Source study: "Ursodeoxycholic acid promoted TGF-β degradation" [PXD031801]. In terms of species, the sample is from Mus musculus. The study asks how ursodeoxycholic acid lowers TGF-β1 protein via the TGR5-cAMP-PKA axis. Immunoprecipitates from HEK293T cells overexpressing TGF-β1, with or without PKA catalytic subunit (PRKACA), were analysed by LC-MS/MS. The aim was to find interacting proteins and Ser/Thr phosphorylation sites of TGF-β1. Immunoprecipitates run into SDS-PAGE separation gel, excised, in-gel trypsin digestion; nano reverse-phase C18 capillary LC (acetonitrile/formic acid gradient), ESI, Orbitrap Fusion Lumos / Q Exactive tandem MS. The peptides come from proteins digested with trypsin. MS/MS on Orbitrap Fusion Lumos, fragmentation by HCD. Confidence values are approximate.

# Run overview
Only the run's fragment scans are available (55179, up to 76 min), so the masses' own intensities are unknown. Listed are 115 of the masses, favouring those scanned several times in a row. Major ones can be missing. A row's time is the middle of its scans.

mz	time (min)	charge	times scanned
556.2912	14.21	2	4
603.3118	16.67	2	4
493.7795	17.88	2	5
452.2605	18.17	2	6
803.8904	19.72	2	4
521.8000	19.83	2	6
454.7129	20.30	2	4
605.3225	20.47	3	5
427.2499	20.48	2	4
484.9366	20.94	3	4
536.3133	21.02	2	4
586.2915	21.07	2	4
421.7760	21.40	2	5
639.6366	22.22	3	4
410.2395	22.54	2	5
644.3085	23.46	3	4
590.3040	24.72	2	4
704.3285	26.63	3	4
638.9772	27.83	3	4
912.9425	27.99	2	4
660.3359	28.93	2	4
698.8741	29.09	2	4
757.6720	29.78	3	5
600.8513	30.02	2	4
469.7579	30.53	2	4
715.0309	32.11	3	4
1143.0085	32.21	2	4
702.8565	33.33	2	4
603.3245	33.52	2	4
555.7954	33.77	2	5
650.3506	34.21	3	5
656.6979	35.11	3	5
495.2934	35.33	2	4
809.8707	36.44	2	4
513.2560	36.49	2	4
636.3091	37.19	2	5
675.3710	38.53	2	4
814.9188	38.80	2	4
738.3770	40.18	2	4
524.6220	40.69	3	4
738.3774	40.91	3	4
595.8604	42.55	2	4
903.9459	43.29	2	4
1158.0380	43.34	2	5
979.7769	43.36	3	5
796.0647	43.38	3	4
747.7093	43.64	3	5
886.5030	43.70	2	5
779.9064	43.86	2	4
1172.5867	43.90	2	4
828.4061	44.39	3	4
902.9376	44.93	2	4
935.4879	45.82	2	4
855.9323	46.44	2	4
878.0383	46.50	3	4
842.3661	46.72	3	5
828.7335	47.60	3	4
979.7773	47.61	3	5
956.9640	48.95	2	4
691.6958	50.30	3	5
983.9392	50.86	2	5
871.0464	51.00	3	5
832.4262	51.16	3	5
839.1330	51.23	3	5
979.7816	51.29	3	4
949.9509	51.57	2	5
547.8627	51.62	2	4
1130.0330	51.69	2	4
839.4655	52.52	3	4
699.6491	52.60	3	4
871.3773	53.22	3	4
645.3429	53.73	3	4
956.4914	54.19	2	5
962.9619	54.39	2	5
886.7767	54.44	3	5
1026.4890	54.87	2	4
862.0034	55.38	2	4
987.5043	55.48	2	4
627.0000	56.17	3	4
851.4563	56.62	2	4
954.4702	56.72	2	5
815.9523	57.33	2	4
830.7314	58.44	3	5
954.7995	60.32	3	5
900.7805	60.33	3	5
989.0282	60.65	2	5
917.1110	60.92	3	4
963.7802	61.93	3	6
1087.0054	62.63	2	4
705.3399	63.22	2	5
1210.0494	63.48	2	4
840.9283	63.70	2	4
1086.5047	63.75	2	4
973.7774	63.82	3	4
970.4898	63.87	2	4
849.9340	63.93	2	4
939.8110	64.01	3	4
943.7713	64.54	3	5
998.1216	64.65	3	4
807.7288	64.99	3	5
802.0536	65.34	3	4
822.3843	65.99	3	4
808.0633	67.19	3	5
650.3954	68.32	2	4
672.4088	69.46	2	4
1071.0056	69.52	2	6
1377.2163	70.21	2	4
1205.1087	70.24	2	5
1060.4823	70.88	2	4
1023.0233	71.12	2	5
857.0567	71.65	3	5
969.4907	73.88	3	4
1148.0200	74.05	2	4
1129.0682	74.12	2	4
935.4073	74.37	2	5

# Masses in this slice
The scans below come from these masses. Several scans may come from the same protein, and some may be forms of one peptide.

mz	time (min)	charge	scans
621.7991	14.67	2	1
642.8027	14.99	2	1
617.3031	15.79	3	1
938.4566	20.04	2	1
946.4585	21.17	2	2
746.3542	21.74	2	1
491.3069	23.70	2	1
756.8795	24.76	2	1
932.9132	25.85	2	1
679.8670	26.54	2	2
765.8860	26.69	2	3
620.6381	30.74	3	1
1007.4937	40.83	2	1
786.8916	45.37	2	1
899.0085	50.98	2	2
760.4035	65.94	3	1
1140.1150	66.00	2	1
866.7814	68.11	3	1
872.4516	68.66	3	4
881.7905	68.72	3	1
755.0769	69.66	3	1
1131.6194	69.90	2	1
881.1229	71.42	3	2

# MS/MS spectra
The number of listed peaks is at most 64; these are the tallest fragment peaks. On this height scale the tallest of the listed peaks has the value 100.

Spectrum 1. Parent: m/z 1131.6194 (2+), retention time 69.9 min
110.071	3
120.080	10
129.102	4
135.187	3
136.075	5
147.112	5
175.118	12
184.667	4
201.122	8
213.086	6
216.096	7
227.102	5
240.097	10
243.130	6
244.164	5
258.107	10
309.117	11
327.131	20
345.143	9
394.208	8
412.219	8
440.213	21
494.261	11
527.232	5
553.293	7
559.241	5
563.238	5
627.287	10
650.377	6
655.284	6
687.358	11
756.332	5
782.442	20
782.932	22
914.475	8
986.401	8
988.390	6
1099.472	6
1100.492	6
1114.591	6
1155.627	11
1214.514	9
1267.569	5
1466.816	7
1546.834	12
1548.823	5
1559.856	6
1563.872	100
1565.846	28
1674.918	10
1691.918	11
Interpretation: EQSLLQPPTLQLLNGMGPLGR
Posterior probability: 90%
Matched peaks: y1 175.118; y7 687.358; y9 914.475; y11 1155.627; y14 1466.816; y15 1563.872; y15++ 782.442; y16 1691.918; b2 258.107; b3 345.143; y15-NH3 1546.834; y16-NH3 1674.918; b2-H2O 240.097; b3-H2O 327.131; b4-H2O 440.213; b5-H2O 553.293; int(SL) 201.122; int(QS) 216.096

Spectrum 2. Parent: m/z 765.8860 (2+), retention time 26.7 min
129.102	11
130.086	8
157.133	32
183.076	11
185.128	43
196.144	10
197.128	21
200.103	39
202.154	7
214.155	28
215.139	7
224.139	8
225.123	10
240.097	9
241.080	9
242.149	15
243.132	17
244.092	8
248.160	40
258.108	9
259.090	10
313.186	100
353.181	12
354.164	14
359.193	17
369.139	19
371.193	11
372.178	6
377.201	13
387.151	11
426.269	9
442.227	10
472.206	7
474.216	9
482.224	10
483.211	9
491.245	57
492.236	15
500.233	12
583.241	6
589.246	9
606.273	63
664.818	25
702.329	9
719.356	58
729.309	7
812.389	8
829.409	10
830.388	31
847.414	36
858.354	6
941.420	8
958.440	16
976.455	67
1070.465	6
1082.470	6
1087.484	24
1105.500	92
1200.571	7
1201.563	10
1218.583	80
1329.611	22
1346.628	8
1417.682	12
Interpretation: IAQLEEQLDNETK
Posterior probability: 99%
Matched peaks: y2 248.160; y3 377.201; y4 491.245; y5 606.273; y6 719.356; y7 847.414; y8 976.455; y9 1105.500; y10 1218.583; y12 1417.682; b2 185.128; b3 313.186; b4 426.269; y1-H2O 129.102; y1-NH3 130.086; y3-H2O 359.193; y4-NH3 474.216; y5-NH3 589.246; y6-NH3 702.329; y7-H2O 829.409; y7-NH3 830.388; y8-H2O 958.440; y9-H2O 1087.484; y10-H2O 1200.571; y10-NH3 1201.563; y11-NH3 1329.611; y11-H2O++ 664.818; a2 157.133; int(AQ) 200.103; int(QL-CO) 214.155; int(LE-CO) 215.139; int(LE-H2O) 225.123; int(EQ-H2O) 240.097; int(EE-H2O) 241.080; int(QL) 242.149; int(LE) 243.132; int(NE) 244.092; int(EQ) 258.108; int(EE) 259.090; int(QLE-H2O) 353.181; int(LEE-H2O) 354.164; int(EEQ-H2O) 369.139; int(QLE) 371.193; int(LEE) 372.178; int(EEQ) 387.151; int(AQLE) 442.227; int(LDNE) 472.206; int(QLEE) 500.233

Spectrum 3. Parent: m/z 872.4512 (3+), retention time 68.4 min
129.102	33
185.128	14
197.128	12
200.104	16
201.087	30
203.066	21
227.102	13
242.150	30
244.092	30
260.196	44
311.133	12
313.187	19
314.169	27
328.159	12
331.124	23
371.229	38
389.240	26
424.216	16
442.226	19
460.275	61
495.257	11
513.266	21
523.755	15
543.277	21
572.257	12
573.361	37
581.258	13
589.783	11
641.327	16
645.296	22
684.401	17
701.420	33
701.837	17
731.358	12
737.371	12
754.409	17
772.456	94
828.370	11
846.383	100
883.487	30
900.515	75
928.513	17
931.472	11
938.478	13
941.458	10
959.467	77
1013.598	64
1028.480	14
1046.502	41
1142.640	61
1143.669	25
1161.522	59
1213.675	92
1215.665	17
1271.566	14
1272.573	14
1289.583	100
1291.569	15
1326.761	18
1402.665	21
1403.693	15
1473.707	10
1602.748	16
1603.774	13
Interpretation: KLEGDSTDLSDQIAELQAQIAELK
Posterior probability: 99%
Matched peaks: y2 260.196; y3 389.240; y4 460.275; y5 573.361; y6 701.420; y7 772.456; y8 900.515; y9 1013.598; y10 1142.640; y11 1213.675; y12 1326.761; b3 371.229; b5 543.277; b7 731.358; b8 846.383; b9 959.467; b10 1046.502; b10++ 523.755; b11 1161.522; b12 1289.583; b12++ 645.296; b13 1402.665; b13++ 701.837; b14 1473.707; b15 1602.748; y1-H2O 129.102; y8-NH3 883.487; b8-H2O 828.370; b9-H2O 941.458; b10-H2O 1028.480; b11-H2O++ 572.257; b12-H2O 1271.566; a9 931.472; int(IA) 185.128; int(QA) 200.104; int(AE) 201.087; int(DS) 203.066; int(QI) 242.150; int(DQ) 244.092; int(QIA) 313.187; int(IAE) 314.169; int(QAQ) 328.159; int(SDQ) 331.124; int(QIAE) 442.226; b12-H2O iso1 1272.573

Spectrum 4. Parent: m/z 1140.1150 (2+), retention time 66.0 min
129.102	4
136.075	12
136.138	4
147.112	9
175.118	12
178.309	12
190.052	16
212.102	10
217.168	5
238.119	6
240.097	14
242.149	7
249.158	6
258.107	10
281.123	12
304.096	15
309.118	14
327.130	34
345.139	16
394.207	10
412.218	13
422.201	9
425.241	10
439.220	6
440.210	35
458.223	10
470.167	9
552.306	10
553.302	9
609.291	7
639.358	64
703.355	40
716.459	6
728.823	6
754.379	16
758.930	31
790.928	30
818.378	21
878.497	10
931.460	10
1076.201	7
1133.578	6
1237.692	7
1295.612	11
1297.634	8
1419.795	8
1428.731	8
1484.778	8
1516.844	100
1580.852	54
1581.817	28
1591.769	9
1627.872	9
Compared with scan 1, the neutral mass is about 16.99 Da heavier. Shared peaks include that scan's b2, b3 and y1. Moved by the same mass, divided by the ion's charge: scan 1's y9 to 931.460, y15 to 1580.852, y15++ to 790.928.
Interpretation: EQSLLQPPTLQLLN[Deamidated]GM[Oxidation]GPLGR
Posterior probability: 90%
Matched peaks: y1 175.118; y7 703.355; y8 818.378; y9 931.460; y15 1580.852; y15++ 790.928; b2 258.107; b3 345.139; b4 458.223; y7-CH4SO 639.358; y8-CH4SO 754.379; y14-CH4SO 1419.795; y15-CH4SO 1516.844; y15-CH4SO++ 758.930; b2-H2O 240.097; b3-H2O 327.130; b4-H2O 440.210; b5-H2O 553.302

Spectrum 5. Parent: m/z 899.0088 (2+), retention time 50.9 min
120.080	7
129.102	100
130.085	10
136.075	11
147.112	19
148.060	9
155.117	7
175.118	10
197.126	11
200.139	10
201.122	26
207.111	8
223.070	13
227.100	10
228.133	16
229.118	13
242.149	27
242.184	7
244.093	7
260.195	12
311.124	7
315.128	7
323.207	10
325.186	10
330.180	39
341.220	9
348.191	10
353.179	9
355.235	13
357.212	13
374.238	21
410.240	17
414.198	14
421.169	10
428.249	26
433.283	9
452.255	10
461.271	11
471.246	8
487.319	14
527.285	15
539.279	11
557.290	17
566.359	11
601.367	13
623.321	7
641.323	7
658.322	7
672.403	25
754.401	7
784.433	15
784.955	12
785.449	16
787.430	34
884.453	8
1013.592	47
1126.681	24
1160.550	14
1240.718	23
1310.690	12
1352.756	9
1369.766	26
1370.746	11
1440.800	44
Interpretation: DLKAENLLLDANLNIK
Posterior probability: 99%
Matched peaks: y1 147.112; y2 260.195; y3 374.238; y4 487.319; y5 601.367; y6 672.403; y7 787.430; y9 1013.592; y10 1126.681; y11 1240.718; y12 1369.766; y13 1440.800; y14++ 784.955; b2 229.118; b3 357.212; b4 428.249; b5 557.290; b12 1310.690; y1-H2O 129.102; y1-NH3 130.085; y2-H2O 242.184; y12-NH3 1352.756; b4-H2O 410.240; b5-H2O 539.279; a2 201.122; int(KA) 200.139; int(NL) 228.133; int(EN) 244.093; int(AEN) 315.128; int(LDAN) 414.198

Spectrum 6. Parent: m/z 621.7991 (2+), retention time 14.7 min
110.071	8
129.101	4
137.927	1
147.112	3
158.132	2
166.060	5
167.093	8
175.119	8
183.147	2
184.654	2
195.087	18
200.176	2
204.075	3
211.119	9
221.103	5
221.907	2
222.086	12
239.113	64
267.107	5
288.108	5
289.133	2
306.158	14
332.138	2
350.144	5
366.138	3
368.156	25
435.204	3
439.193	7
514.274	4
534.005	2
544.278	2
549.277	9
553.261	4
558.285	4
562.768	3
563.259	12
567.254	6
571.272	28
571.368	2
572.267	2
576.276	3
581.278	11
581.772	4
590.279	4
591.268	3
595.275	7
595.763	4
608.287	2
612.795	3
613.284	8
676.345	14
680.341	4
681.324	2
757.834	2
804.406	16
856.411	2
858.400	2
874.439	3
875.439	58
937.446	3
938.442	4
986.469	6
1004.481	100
Interpretation: THEAQIQEMR
Posterior probability: 99%
Matched peaks: y1 175.119; y2 306.158; y3 435.204; y4 563.259; y5 676.345; y6 804.406; y7 875.439; y8 1004.481; y9++ 571.272; b2 239.113; b3 368.156; b4 439.193; b5 567.254; b6 680.341; b8 937.446; y2-NH3 289.133; y8-H2O 986.469; y9-NH3++ 562.768; b2-H2O 221.103; b3-H2O 350.144; a2 211.119; parent-H2O++ 612.795; parent-NH3++ 613.284; int(HE) 267.107; immonium H 110.071

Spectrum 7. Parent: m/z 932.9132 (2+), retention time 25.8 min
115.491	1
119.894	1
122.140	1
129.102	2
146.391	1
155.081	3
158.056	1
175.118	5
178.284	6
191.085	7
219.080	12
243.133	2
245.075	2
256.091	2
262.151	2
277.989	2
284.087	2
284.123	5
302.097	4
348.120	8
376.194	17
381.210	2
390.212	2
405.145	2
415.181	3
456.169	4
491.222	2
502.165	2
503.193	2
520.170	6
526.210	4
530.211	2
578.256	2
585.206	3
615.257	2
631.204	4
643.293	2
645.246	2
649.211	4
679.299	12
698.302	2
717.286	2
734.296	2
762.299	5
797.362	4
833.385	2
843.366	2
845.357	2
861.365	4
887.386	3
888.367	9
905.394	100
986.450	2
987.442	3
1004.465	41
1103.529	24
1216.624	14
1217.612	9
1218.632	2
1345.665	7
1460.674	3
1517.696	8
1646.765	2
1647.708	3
Interpretation: M[Oxidation]AEGDELVVPETSDNSR
Posterior probability: 99%
Matched peaks: y1 175.118; y2 262.151; y3 376.194; y4 491.222; y5 578.256; y6 679.299; y8 905.394; y9 1004.465; y10 1103.529; y11 1216.624; y12 1345.665; y13 1460.674; y14 1517.696; y15 1646.765; b2 219.080; b3 348.120; b4 405.145; b5 520.170; b6 649.211; b7 762.299; b8 861.365; y8-H2O 887.386; y8-NH3 888.367; y9-H2O 986.450; y9-NH3 987.442; b2-CH4SO 155.081; b3-CH4SO 284.123; b5-CH4SO 456.169; b5-H2O 502.165; b6-H2O 631.204; b7-CH4SO 698.302; b8-CH4SO 797.362; b8-H2O 843.366; a2 191.085; int(EL) 243.133; int(DE) 245.075; int(EGD-H2O) 284.087; int(EGD) 302.097; int(GDEL) 415.181; int(PETSD) 530.211

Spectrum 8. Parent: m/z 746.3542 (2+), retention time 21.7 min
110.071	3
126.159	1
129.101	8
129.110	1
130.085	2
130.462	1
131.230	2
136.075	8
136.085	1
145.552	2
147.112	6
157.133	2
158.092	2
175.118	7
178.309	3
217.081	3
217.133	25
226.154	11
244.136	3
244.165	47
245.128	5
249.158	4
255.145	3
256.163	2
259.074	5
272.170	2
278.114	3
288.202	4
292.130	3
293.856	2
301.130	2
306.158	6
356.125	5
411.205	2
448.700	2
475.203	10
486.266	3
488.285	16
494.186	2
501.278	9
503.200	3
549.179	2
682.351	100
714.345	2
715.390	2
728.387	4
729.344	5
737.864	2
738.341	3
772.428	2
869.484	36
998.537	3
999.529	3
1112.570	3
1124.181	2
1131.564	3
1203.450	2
Interpretation: TDYNEPGTIPSAAR
Posterior probability: 99%
Source protein: Msx2-interacting protein (Spen, Q62504)
Matched peaks: y1 175.118; y5 501.278; y8 772.428; y9 869.484; y10 998.537; y11 1112.570; b2 217.081; b4 494.186; y1-NH3 158.092; immonium Y 136.075

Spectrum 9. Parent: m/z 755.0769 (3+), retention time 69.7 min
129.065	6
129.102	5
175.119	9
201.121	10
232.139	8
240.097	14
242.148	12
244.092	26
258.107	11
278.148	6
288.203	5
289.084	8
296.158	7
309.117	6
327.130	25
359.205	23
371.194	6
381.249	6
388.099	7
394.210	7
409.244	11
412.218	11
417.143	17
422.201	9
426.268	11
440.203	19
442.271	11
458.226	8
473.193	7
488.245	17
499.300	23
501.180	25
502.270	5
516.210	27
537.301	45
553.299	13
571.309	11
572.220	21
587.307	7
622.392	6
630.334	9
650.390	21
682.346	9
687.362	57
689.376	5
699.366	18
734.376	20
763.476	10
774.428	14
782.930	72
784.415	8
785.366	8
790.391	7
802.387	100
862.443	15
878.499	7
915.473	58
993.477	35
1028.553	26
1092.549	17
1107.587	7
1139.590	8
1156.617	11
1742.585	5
Relative to scan 1, the neutral mass is about 0.98 Da heavier. The peaks in common include that scan's b2, y1 and y7. Moved by the same mass, divided by the ion's charge: scan 1's y9 to 915.473, y11 to 1156.617, y15++ to 782.930.
Interpretation: EQSLLQPPTLQLLN[Deamidated]GMGPLGR
Posterior probability: 99%
Matched peaks: y1 175.119; y2 232.139; y4 442.271; y5 499.300; y6 630.334; y7 687.362; y8 802.387; y9 915.473; y10 1028.553; y11 1156.617; y15++ 782.930; b2 258.107; b4 458.226; b5 571.309; b6 699.366; b10 1107.587; y8-NH3 785.366; y11-NH3 1139.590; y15-NH3++ 774.428; b2-H2O 240.097; b3-H2O 327.130; b5-H2O 553.299; b6-NH3 682.346; int(SL) 201.121; int(LQ) 242.148; int(PPT-H2O) 278.148; int(PPT) 296.158; int(PPTL) 409.244; int(PPTLQ) 537.301; int(PPTLQL) 650.390

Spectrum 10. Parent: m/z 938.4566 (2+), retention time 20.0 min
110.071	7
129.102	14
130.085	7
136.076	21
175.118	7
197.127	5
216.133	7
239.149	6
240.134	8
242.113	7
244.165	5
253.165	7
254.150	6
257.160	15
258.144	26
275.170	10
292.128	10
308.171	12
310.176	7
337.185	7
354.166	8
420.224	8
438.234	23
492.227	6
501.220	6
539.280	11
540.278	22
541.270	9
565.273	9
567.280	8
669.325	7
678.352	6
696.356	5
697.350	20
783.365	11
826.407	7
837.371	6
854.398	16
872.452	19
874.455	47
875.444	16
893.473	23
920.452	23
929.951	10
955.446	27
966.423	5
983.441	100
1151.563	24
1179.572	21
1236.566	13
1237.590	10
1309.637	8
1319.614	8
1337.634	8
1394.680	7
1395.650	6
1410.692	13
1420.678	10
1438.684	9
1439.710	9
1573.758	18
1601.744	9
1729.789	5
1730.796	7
Interpretation: no reliable match

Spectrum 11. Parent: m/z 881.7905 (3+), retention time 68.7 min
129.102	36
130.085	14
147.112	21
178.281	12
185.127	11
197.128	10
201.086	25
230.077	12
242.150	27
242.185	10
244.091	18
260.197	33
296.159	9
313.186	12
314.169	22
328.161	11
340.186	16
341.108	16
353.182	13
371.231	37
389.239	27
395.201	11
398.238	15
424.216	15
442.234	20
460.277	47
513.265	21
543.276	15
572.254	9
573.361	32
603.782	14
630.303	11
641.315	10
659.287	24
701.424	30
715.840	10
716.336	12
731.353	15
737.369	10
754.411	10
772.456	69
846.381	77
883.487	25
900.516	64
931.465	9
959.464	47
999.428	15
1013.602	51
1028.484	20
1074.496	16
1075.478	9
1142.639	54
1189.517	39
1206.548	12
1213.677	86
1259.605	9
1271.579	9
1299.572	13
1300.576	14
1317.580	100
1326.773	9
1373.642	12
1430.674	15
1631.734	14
Relative to scan 3, the neutral mass is about 28.02 Da heavier. Recurring here: that scan's y5, y6, y7, y8, y9, y10, y11 and y12. Shifted by that mass, divided by the ion's charge: that scan's b10 to 1074.496, b11 to 1189.517, b12 to 1317.580, b13 to 1430.674, b13++ to 715.840.
Interpretation: KLEGDSTDLS[Formyl]DQIAELQAQIAELK
Posterior probability: 90%
Matched peaks: y1 147.112; y2 260.197; y3 389.239; y4 460.277; y5 573.361; y6 701.424; y7 772.456; y8 900.516; y9 1013.602; y10 1142.639; y11 1213.677; y12 1326.773; b2 242.185; b3 371.231; b5 543.276; b6 630.303; b7 731.353; b8 846.381; b9 959.464; b10 1074.496; b11 1189.517; b12 1317.580; b12++ 659.287; b13 1430.674; b13++ 715.840; y1-H2O 129.102; y1-NH3 130.085; y8-NH3 883.487; b12-H2O 1299.572; b12-NH3 1300.576; int(IA) 185.127; int(AE) 201.086; int(QI) 242.150; int(DQ) 244.091; int(IAE-H2O) 296.159; int(QIA) 313.186; int(IAE) 314.169; int(QAQ) 328.161; b13++ iso1 716.336

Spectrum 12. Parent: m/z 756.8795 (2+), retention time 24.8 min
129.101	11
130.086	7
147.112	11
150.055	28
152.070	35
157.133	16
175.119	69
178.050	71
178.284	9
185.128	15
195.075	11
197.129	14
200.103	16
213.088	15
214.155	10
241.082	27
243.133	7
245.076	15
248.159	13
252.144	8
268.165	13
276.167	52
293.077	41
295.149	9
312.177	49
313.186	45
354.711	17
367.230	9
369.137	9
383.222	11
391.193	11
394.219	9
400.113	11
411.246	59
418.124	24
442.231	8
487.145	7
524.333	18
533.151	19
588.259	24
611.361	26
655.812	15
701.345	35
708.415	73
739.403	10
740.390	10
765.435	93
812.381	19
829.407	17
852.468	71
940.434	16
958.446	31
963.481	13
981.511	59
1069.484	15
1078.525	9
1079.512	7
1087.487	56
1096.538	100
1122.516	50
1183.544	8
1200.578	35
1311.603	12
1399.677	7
Against scan 2, the neutral mass is about 18.01 Da lighter. The peaks in common include scan 2's b2, b3 and y2. Shifted by that mass: that scan's y5 to 588.259, y6 to 701.345, y7 to 829.407, y8 to 958.446, y9 to 1087.487.
Interpretation: IAQLEEQLD[Dehydrated]NETK
Posterior probability: 65%
Competing matches: IAQLEEQLDNE[Dehydrated]TK (25%)
Same sequence; the site is what is uncertain.
Matched peaks (top candidate): y1 147.112; y2 248.159; y5 588.259; y6 701.345; y7 829.407; y8 958.446; y9 1087.487; y10 1200.578; y12 1399.677; b2 185.128; b3 313.186; y1-H2O 129.101; y1-NH3 130.086; y7-NH3 812.381; y8-H2O 940.434; y9-H2O 1069.484; y10-NH3 1183.544; y11-NH3 1311.603; y11-H2O++ 655.812; a2 157.133; int(AQLE) 442.231

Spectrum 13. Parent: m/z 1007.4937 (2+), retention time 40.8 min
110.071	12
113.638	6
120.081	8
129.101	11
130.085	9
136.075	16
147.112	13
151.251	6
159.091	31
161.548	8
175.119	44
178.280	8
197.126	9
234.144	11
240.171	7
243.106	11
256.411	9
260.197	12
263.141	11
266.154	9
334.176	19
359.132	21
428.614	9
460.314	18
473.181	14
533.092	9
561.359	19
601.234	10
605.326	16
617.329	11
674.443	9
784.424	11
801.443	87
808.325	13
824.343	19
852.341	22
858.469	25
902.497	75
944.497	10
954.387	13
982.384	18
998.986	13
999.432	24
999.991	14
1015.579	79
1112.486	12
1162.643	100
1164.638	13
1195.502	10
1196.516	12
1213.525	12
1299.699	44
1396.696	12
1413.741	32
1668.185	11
Interpretation: DGWNQNHFITPVSTLER
Posterior probability: 99%
Source protein: Plakophilin-4 (Pkp4, Q68FH0)
Matched peaks: y1 175.119; y5 605.326; y7 801.443; y8 902.497; y9 1015.579; y10 1162.643; y11 1299.699; y12 1413.741; b3 359.132; b4 473.181; b5 601.234; b7 852.341; b9 1112.486; b10 1213.525; y7-NH3 784.424; y12-NH3 1396.696; b8-NH3 982.384; b10-NH3 1196.516; a7 824.343; parent-NH3++ 998.986; int(PV) 197.126; int(NQ) 243.106; immonium H 110.071; immonium F 120.081; immonium W 159.091

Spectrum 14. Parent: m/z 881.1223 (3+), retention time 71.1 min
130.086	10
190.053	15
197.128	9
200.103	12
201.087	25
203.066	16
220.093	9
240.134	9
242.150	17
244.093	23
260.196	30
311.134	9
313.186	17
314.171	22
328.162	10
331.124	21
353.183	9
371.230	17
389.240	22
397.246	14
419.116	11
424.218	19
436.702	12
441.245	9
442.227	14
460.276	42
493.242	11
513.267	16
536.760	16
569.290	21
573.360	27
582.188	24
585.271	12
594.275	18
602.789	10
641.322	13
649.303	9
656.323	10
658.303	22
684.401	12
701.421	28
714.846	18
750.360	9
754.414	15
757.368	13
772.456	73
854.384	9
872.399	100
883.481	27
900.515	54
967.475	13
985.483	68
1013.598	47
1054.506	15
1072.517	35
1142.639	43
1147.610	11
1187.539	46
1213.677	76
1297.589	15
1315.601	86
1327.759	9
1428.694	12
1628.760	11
Relative to scan 3, the neutral mass is about 26.01 Da heavier. Recurring here: scan 3's y4, y5, y6, y7, y8, y9, y10 and y11. Shifted by that mass: scan 3's b3 to 397.246, b5 to 569.290, b7 to 757.368, b8 to 872.399, b9 to 985.483.
Interpretation: [Delta:H(2)C(2)]-KLEGDSTDLSDQIAELQAQIAELK
Posterior probability: 70%
Competing matches: something unlisted (30%)
Matched peaks: y2 260.196; y3 389.240; y4 460.276; y5 573.360; y6 701.421; y7 772.456; y8 900.515; y9 1013.598; y10 1142.639; y11 1213.677; b3 397.246; b5 569.290; b6 656.323; b7 757.368; b8 872.399; b8++ 436.702; b9 985.483; b9++ 493.242; b10 1072.517; b10++ 536.760; b11 1187.539; b11++ 594.275; b12 1315.601; b12++ 658.303; b13 1428.694; b13++ 714.846; b14++ 750.360; b15 1628.760; y1-NH3 130.086; y3-H2O 371.230; y8-NH3 883.481; b8-H2O 854.384; b9-H2O 967.475; b10-H2O 1054.506; b11-H2O++ 585.271; b12-H2O 1297.589; b12-H2O++ 649.303; int(QA) 200.103; int(AE) 201.087; int(DS) 203.066; int(QI) 242.150; int(DQ) 244.093; int(QIA) 313.186; int(IAE) 314.171; int(QAQ) 328.162; int(SDQ) 331.124; int(LQAQ) 441.245; int(QIAE) 442.227

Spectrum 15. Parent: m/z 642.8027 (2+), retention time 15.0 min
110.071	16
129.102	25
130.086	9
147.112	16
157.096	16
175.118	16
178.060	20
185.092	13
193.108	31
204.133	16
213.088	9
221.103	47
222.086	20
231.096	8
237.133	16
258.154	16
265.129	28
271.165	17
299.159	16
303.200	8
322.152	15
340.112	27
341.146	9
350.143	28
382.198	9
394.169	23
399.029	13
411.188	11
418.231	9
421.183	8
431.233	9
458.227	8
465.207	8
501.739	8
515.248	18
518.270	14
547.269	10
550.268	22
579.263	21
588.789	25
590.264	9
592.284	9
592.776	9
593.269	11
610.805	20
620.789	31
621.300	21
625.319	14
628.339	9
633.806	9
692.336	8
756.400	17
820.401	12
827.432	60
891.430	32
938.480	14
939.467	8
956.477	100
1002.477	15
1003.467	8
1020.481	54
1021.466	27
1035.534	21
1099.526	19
Interpretation: [Delta:H(2)C(2)]-THEAQIQEM[Oxidation]R
Posterior probability: 75%
Competing matches: something unlisted (25%)
Matched peaks: y1 175.118; y2 322.152; y4 579.263; y5 692.336; y6 820.401; y7 891.430; y8 1020.481; b2 265.129; b3 394.169; b4 465.207; b5 593.269; y2-CH4SO 258.154; y5-CH4SO 628.339; y6-CH4SO 756.400; y7-CH4SO 827.432; y8-CH4SO 956.477; y8-H2O 1002.477; y8-H2O++ 501.739; a2 237.133; parent-CH4SO++ 610.805; parent-H2O++ 633.806; immonium H 110.071

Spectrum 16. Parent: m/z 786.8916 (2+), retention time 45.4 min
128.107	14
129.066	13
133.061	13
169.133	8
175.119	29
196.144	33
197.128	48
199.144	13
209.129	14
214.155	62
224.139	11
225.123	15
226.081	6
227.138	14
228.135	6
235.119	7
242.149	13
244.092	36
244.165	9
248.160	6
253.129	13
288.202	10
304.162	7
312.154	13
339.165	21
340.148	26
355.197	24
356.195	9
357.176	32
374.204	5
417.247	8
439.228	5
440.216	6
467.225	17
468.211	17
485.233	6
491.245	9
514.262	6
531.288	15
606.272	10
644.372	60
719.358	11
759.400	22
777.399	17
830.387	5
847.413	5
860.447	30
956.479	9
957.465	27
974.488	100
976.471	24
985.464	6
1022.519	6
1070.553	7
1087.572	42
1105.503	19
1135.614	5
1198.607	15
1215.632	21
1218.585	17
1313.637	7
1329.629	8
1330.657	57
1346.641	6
Compared with scan 2, this peptide measures about 42.01 Da heavier. Shared peaks include that scan's y2, y4, y5, y6, y7, y9 and y10. Moved by the same mass: scan 2's b2 to 227.138, b3 to 355.197.
Interpretation: [Acetyl]-IAQLEEQLDNETK
Posterior probability: 80%
Competing matches: something unlisted (20%)
Matched peaks: y2 248.160; y4 491.245; y5 606.272; y6 719.358; y7 847.413; y9 1105.503; y10 1218.585; y11 1346.641; b2 227.138; b3 355.197; y7-NH3 830.387; b2-H2O 209.129; a1 128.107; a2 199.144

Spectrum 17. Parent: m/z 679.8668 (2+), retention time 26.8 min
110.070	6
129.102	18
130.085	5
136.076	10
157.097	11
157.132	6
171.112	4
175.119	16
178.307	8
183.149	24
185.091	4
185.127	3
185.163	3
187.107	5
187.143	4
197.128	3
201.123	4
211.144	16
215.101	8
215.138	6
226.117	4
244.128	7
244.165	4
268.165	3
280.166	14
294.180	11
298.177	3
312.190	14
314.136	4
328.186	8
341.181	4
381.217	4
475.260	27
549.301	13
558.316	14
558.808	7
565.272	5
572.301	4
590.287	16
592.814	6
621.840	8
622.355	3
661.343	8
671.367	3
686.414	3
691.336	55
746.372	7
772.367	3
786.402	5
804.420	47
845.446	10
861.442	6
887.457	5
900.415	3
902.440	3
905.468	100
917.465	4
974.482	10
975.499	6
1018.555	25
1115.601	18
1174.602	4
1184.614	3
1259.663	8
Interpretation: VGSPLTLTDAQTR
Posterior probability: 99%
Source protein: Plakophilin-4 (Pkp4, Q68FH0)
Matched peaks: y1 175.119; y4 475.260; y5 590.287; y6 691.336; y7 804.420; y8 905.468; y9 1018.555; y10 1115.601; y12 1259.663; b2 157.097; b3 244.128; b4 341.181; b12 1184.614; y7-H2O 786.402; y8-H2O 887.457; y10-H2O++ 549.301; y11-H2O++ 592.814; b3-H2O 226.117; a2 129.102; int(PL-CO) 183.149; int(SP) 185.091; int(LT-CO) 187.143; int(LT-H2O) 197.128; int(PL) 211.144; int(LT) 215.138; int(SPL-H2O) 280.166; int(PLT-H2O) 294.180; int(SPL) 298.177; int(PLT) 312.190

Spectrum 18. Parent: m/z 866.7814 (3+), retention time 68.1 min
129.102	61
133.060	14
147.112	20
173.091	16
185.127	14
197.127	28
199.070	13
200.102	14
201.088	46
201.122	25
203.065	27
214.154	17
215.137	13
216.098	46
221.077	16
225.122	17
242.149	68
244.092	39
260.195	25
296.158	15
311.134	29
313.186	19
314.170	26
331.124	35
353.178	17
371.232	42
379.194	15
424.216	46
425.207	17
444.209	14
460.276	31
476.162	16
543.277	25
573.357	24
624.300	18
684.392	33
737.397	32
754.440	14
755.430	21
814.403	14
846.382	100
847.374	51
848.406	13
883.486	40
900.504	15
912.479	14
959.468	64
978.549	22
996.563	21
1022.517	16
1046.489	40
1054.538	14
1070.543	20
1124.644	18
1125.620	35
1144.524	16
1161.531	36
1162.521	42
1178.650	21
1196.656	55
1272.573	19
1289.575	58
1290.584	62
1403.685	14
Relative to scan 3, the neutral mass is about 17.01 Da lighter. Recurring here: scan 3's b8, b9, b10, b11, b12, y2, y4 and y5. Moved by the same mass: that scan's y7 to 755.430, y8 to 883.486, y10 to 1125.620, y11 to 1196.656.
Interpretation: KLEGDSTDLSDQIAELQAQ[Ammonia-loss]IAELK
Posterior probability: 70%
Competing matches: something unlisted (30%)
Matched peaks: y1 147.112; y2 260.195; y4 460.276; y5 573.357; y6 684.392; y7 755.430; y8 883.486; y9 996.563; y10 1125.620; y11 1196.656; b3 371.232; b5 543.277; b8 846.382; b9 959.468; b10 1046.489; b11 1161.531; b12 1289.575; y1-H2O 129.102; y9-H2O 978.549; y11-H2O 1178.650; b12-NH3 1272.573; int(AE-CO) 173.091; int(IA) 185.127; int(Q[Ammonia-loss]I-CO) 197.127; int(QA) 200.102; int(AE) 201.088; int(LS) 201.122; int(DS) 203.065; int(QI-CO) 214.154; int(DQ-CO) 216.098; int(Q[Ammonia-loss]I) 225.122; int(QI) 242.149; int(DQ) 244.092; int(AQ[Ammonia-loss]I) 296.158; int(QAQ[Ammonia-loss]) 311.134; int(QIA) 313.186; int(IAE) 314.170; int(SDQ) 331.124; int(LQAQ[Ammonia-loss]) 424.216; int(LSDQ) 444.209; b12 iso1 1290.584

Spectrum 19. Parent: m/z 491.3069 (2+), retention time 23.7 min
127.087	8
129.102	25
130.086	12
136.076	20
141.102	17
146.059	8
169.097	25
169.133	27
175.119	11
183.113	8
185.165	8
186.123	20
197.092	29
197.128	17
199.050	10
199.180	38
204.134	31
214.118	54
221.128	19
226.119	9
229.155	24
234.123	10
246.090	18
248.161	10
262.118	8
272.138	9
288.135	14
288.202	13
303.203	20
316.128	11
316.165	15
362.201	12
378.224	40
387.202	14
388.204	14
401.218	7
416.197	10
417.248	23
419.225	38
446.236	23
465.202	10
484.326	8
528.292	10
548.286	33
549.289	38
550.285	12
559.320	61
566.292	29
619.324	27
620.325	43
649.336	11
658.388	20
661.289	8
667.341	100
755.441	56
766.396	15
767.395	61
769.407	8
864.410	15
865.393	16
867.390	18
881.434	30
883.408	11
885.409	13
Interpretation: IIPVIGQGGK
Posterior probability: 99%
Matched peaks: y2 204.134; y5 446.236; y6 559.320; y7 658.388; y8 755.441; y8++ 378.224; y1-H2O 129.102; y1-NH3 130.086; y2-H2O 186.123; a2 199.180
Probably mixed in: VNFAMNVGK/2 at m/z 490.25, with b2 214.118; y3 303.203; y4 417.248; y5 548.286; y6 619.324; y7 766.396

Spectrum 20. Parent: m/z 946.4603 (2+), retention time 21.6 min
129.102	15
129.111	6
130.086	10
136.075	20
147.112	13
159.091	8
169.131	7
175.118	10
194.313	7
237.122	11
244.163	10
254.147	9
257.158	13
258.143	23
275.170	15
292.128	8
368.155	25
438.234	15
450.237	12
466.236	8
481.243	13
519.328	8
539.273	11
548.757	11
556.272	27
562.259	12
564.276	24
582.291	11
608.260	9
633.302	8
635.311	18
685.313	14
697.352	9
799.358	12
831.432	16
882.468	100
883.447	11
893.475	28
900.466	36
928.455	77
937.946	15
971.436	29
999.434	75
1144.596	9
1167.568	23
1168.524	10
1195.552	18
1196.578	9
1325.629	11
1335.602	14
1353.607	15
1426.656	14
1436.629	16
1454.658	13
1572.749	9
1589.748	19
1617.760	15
Interpretation: [Acetyl]-LREDENAEPVGTTYQK
Posterior probability: 80%
Competing matches: something unlisted (20%)
Matched peaks: y1 147.112; y2 275.170; y3 438.234; y4 539.273; y6 697.352; y8 893.475; b4 556.272; b5 685.313; b6 799.358; b8 999.434; b9++ 548.757; b10 1195.552; b12 1353.607; b13 1454.658; b14 1617.760; y1-H2O 129.102; y1-NH3 130.086; y2-H2O 257.158; y2-NH3 258.143; b12-H2O 1335.602; a8 971.436; a10 1167.568; a12 1325.629; a14 1589.748; parent-NH3++ 937.946; int(PVG) 254.147; immonium Y 136.075

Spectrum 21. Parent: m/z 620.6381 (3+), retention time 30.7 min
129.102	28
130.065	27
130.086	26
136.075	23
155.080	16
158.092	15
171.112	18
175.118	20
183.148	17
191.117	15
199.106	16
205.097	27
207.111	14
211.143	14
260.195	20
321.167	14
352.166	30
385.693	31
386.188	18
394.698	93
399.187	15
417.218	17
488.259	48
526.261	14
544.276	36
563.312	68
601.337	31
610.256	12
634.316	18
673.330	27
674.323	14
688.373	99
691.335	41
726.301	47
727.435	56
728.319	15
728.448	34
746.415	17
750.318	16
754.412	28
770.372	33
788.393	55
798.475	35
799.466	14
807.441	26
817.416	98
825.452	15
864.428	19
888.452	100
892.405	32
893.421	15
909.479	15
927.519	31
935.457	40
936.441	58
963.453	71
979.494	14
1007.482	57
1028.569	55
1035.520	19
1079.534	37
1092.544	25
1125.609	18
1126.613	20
Interpretation: VEAAAEAGAQ[Deamidated]ASTREGNPK picked at isotope +2
Posterior probability: 40%
Competing matches: VEAAAEAGAQASTREGNPK picked at isotope +3 (5%); something unlisted (55%)
The extra dalton could be deamidation or an isotope peak.
Source protein: Msx2-interacting protein (Spen, Q62504), if the peptide is right
Matched peaks (top candidate): y5 544.276; y8 888.452; b9 770.372; y1-H2O 129.102; y1-NH3 130.086; y5-H2O 526.261

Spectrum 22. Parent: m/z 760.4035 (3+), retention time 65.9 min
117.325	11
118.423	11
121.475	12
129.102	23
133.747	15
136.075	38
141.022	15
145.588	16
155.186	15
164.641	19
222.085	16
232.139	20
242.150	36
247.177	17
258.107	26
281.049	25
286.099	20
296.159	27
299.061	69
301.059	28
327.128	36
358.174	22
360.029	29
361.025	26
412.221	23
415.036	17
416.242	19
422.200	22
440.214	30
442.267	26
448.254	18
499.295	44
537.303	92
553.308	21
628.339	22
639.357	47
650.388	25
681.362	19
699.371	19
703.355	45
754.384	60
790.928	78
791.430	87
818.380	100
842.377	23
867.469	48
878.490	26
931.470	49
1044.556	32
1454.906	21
The same neutral mass as scan 4, in a different charge state and at about the same time. Shared peaks include that scan's b2, y7, y8, y9 and y15++.
Interpretation: EQSLLQPPTLQLLN[Deamidated]GM[Oxidation]GPLGR
Posterior probability: 90%
Matched peaks: y2 232.139; y5 499.295; y7 703.355; y8 818.380; y9 931.470; y10 1044.556; y15++ 790.928; b2 258.107; b6 699.371; y7-CH4SO 639.357; y8-CH4SO 754.384; y9-CH4SO 867.469; b3-H2O 327.128; b4-H2O 440.214; b5-H2O 553.308; b6-H2O 681.362; int(PPT) 296.159; int(QSLL) 442.267; int(PPTLQ) 537.303; int(PPTLQL) 650.388; y15++ iso1 791.430

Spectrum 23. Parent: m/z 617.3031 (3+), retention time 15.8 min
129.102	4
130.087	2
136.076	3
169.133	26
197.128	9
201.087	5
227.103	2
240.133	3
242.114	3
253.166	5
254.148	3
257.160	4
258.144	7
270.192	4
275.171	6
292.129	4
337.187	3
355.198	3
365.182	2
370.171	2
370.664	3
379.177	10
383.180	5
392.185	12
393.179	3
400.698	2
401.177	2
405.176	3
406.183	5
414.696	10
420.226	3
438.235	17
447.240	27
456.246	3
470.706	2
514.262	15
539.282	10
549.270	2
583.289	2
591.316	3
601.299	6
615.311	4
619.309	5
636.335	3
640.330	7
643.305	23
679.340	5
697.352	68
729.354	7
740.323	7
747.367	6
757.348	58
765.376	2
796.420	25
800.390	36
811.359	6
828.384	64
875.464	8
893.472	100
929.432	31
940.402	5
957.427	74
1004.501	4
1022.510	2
Interpretation: LREDENAEPVGTTYQK
Posterior probability: 99%
Matched peaks: y2 275.171; y3 438.235; y4 539.282; y5 640.330; y6 697.352; y7 796.420; y8 893.472; y8++ 447.240; y9 1022.510; b2 270.192; b4 514.262; b5 643.305; b6 757.348; b6++ 379.177; b7 828.384; b7++ 414.696; b8 957.427; y1-H2O 129.102; y1-NH3 130.087; y2-H2O 257.160; y2-NH3 258.144; y3-H2O 420.226; y6-H2O 679.340; y8-H2O 875.464; y9-H2O 1004.501; b2-NH3 253.166; b6-NH3 740.323; b6-H2O++ 370.171; b6-NH3++ 370.664; b7-NH3 811.359; b7-NH3++ 406.183; b8-NH3 940.402; b8-NH3++ 470.706; a5 615.311; a6 729.354; a7 800.390; a8 929.432; int(PV-CO) 169.133; int(PV) 197.128; int(AE) 201.087; int(EP) 227.103; int(PVG) 254.148; int(YQ) 292.129; int(PVGT) 355.198; int(TYQ) 393.179; int(RED) 401.177; int(PVGTT) 456.246; int(PVGTTY) 619.309; immonium Y 136.076

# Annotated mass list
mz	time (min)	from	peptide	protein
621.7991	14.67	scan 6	THEAQIQEMR	-
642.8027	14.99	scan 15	[Delta:H(2)C(2)]-THEAQIQEM[Oxidation]R (uncertain)	-
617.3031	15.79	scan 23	LREDENAEPVGTTYQK	-
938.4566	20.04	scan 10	not assigned	-
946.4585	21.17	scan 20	[Acetyl]-LREDENAEPVGTTYQK (uncertain)	-
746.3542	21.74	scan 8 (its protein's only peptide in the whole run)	TDYNEPGTIPSAAR	Spen (rests on one peptide)
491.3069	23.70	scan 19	IIPVIGQGGK	-
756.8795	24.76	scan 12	IAQLEEQLD[Dehydrated]NETK (site uncertain)	-
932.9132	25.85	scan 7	M[Oxidation]AEGDELVVPETSDNSR	-
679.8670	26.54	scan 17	VGSPLTLTDAQTR	Pkp4
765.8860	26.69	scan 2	IAQLEEQLDNETK	-
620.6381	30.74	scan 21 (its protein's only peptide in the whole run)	VEAAAEAGAQ[Deamidated]ASTREGNPK picked at isotope +2 (only a guess)	Spen, if the peptide is right (rests on one peptide)
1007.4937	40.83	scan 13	DGWNQNHFITPVSTLER	Pkp4
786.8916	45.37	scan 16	[Acetyl]-IAQLEEQLDNETK (uncertain)	-
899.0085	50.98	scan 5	DLKAENLLLDANLNIK	-
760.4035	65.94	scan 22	EQSLLQPPTLQLLN[Deamidated]GM[Oxidation]GPLGR	-
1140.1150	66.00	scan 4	EQSLLQPPTLQLLN[Deamidated]GM[Oxidation]GPLGR	-
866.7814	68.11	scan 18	KLEGDSTDLSDQIAELQAQ[Ammonia-loss]IAELK (uncertain)	-
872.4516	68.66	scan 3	KLEGDSTDLSDQIAELQAQIAELK	-
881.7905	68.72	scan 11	KLEGDSTDLS[Formyl]DQIAELQAQIAELK	-
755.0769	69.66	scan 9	EQSLLQPPTLQLLN[Deamidated]GMGPLGR	-
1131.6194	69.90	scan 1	EQSLLQPPTLQLLNGMGPLGR	-
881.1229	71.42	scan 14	[Delta:H(2)C(2)]-KLEGDSTDLSDQIAELQAQIAELK (uncertain)	-

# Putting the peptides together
- Scans 13 and 17: 2 peptides of Plakophilin-4 (Pkp4, Q68FH0). These scans cover residues 311-323 and 1003-1019 of its 1190 residues.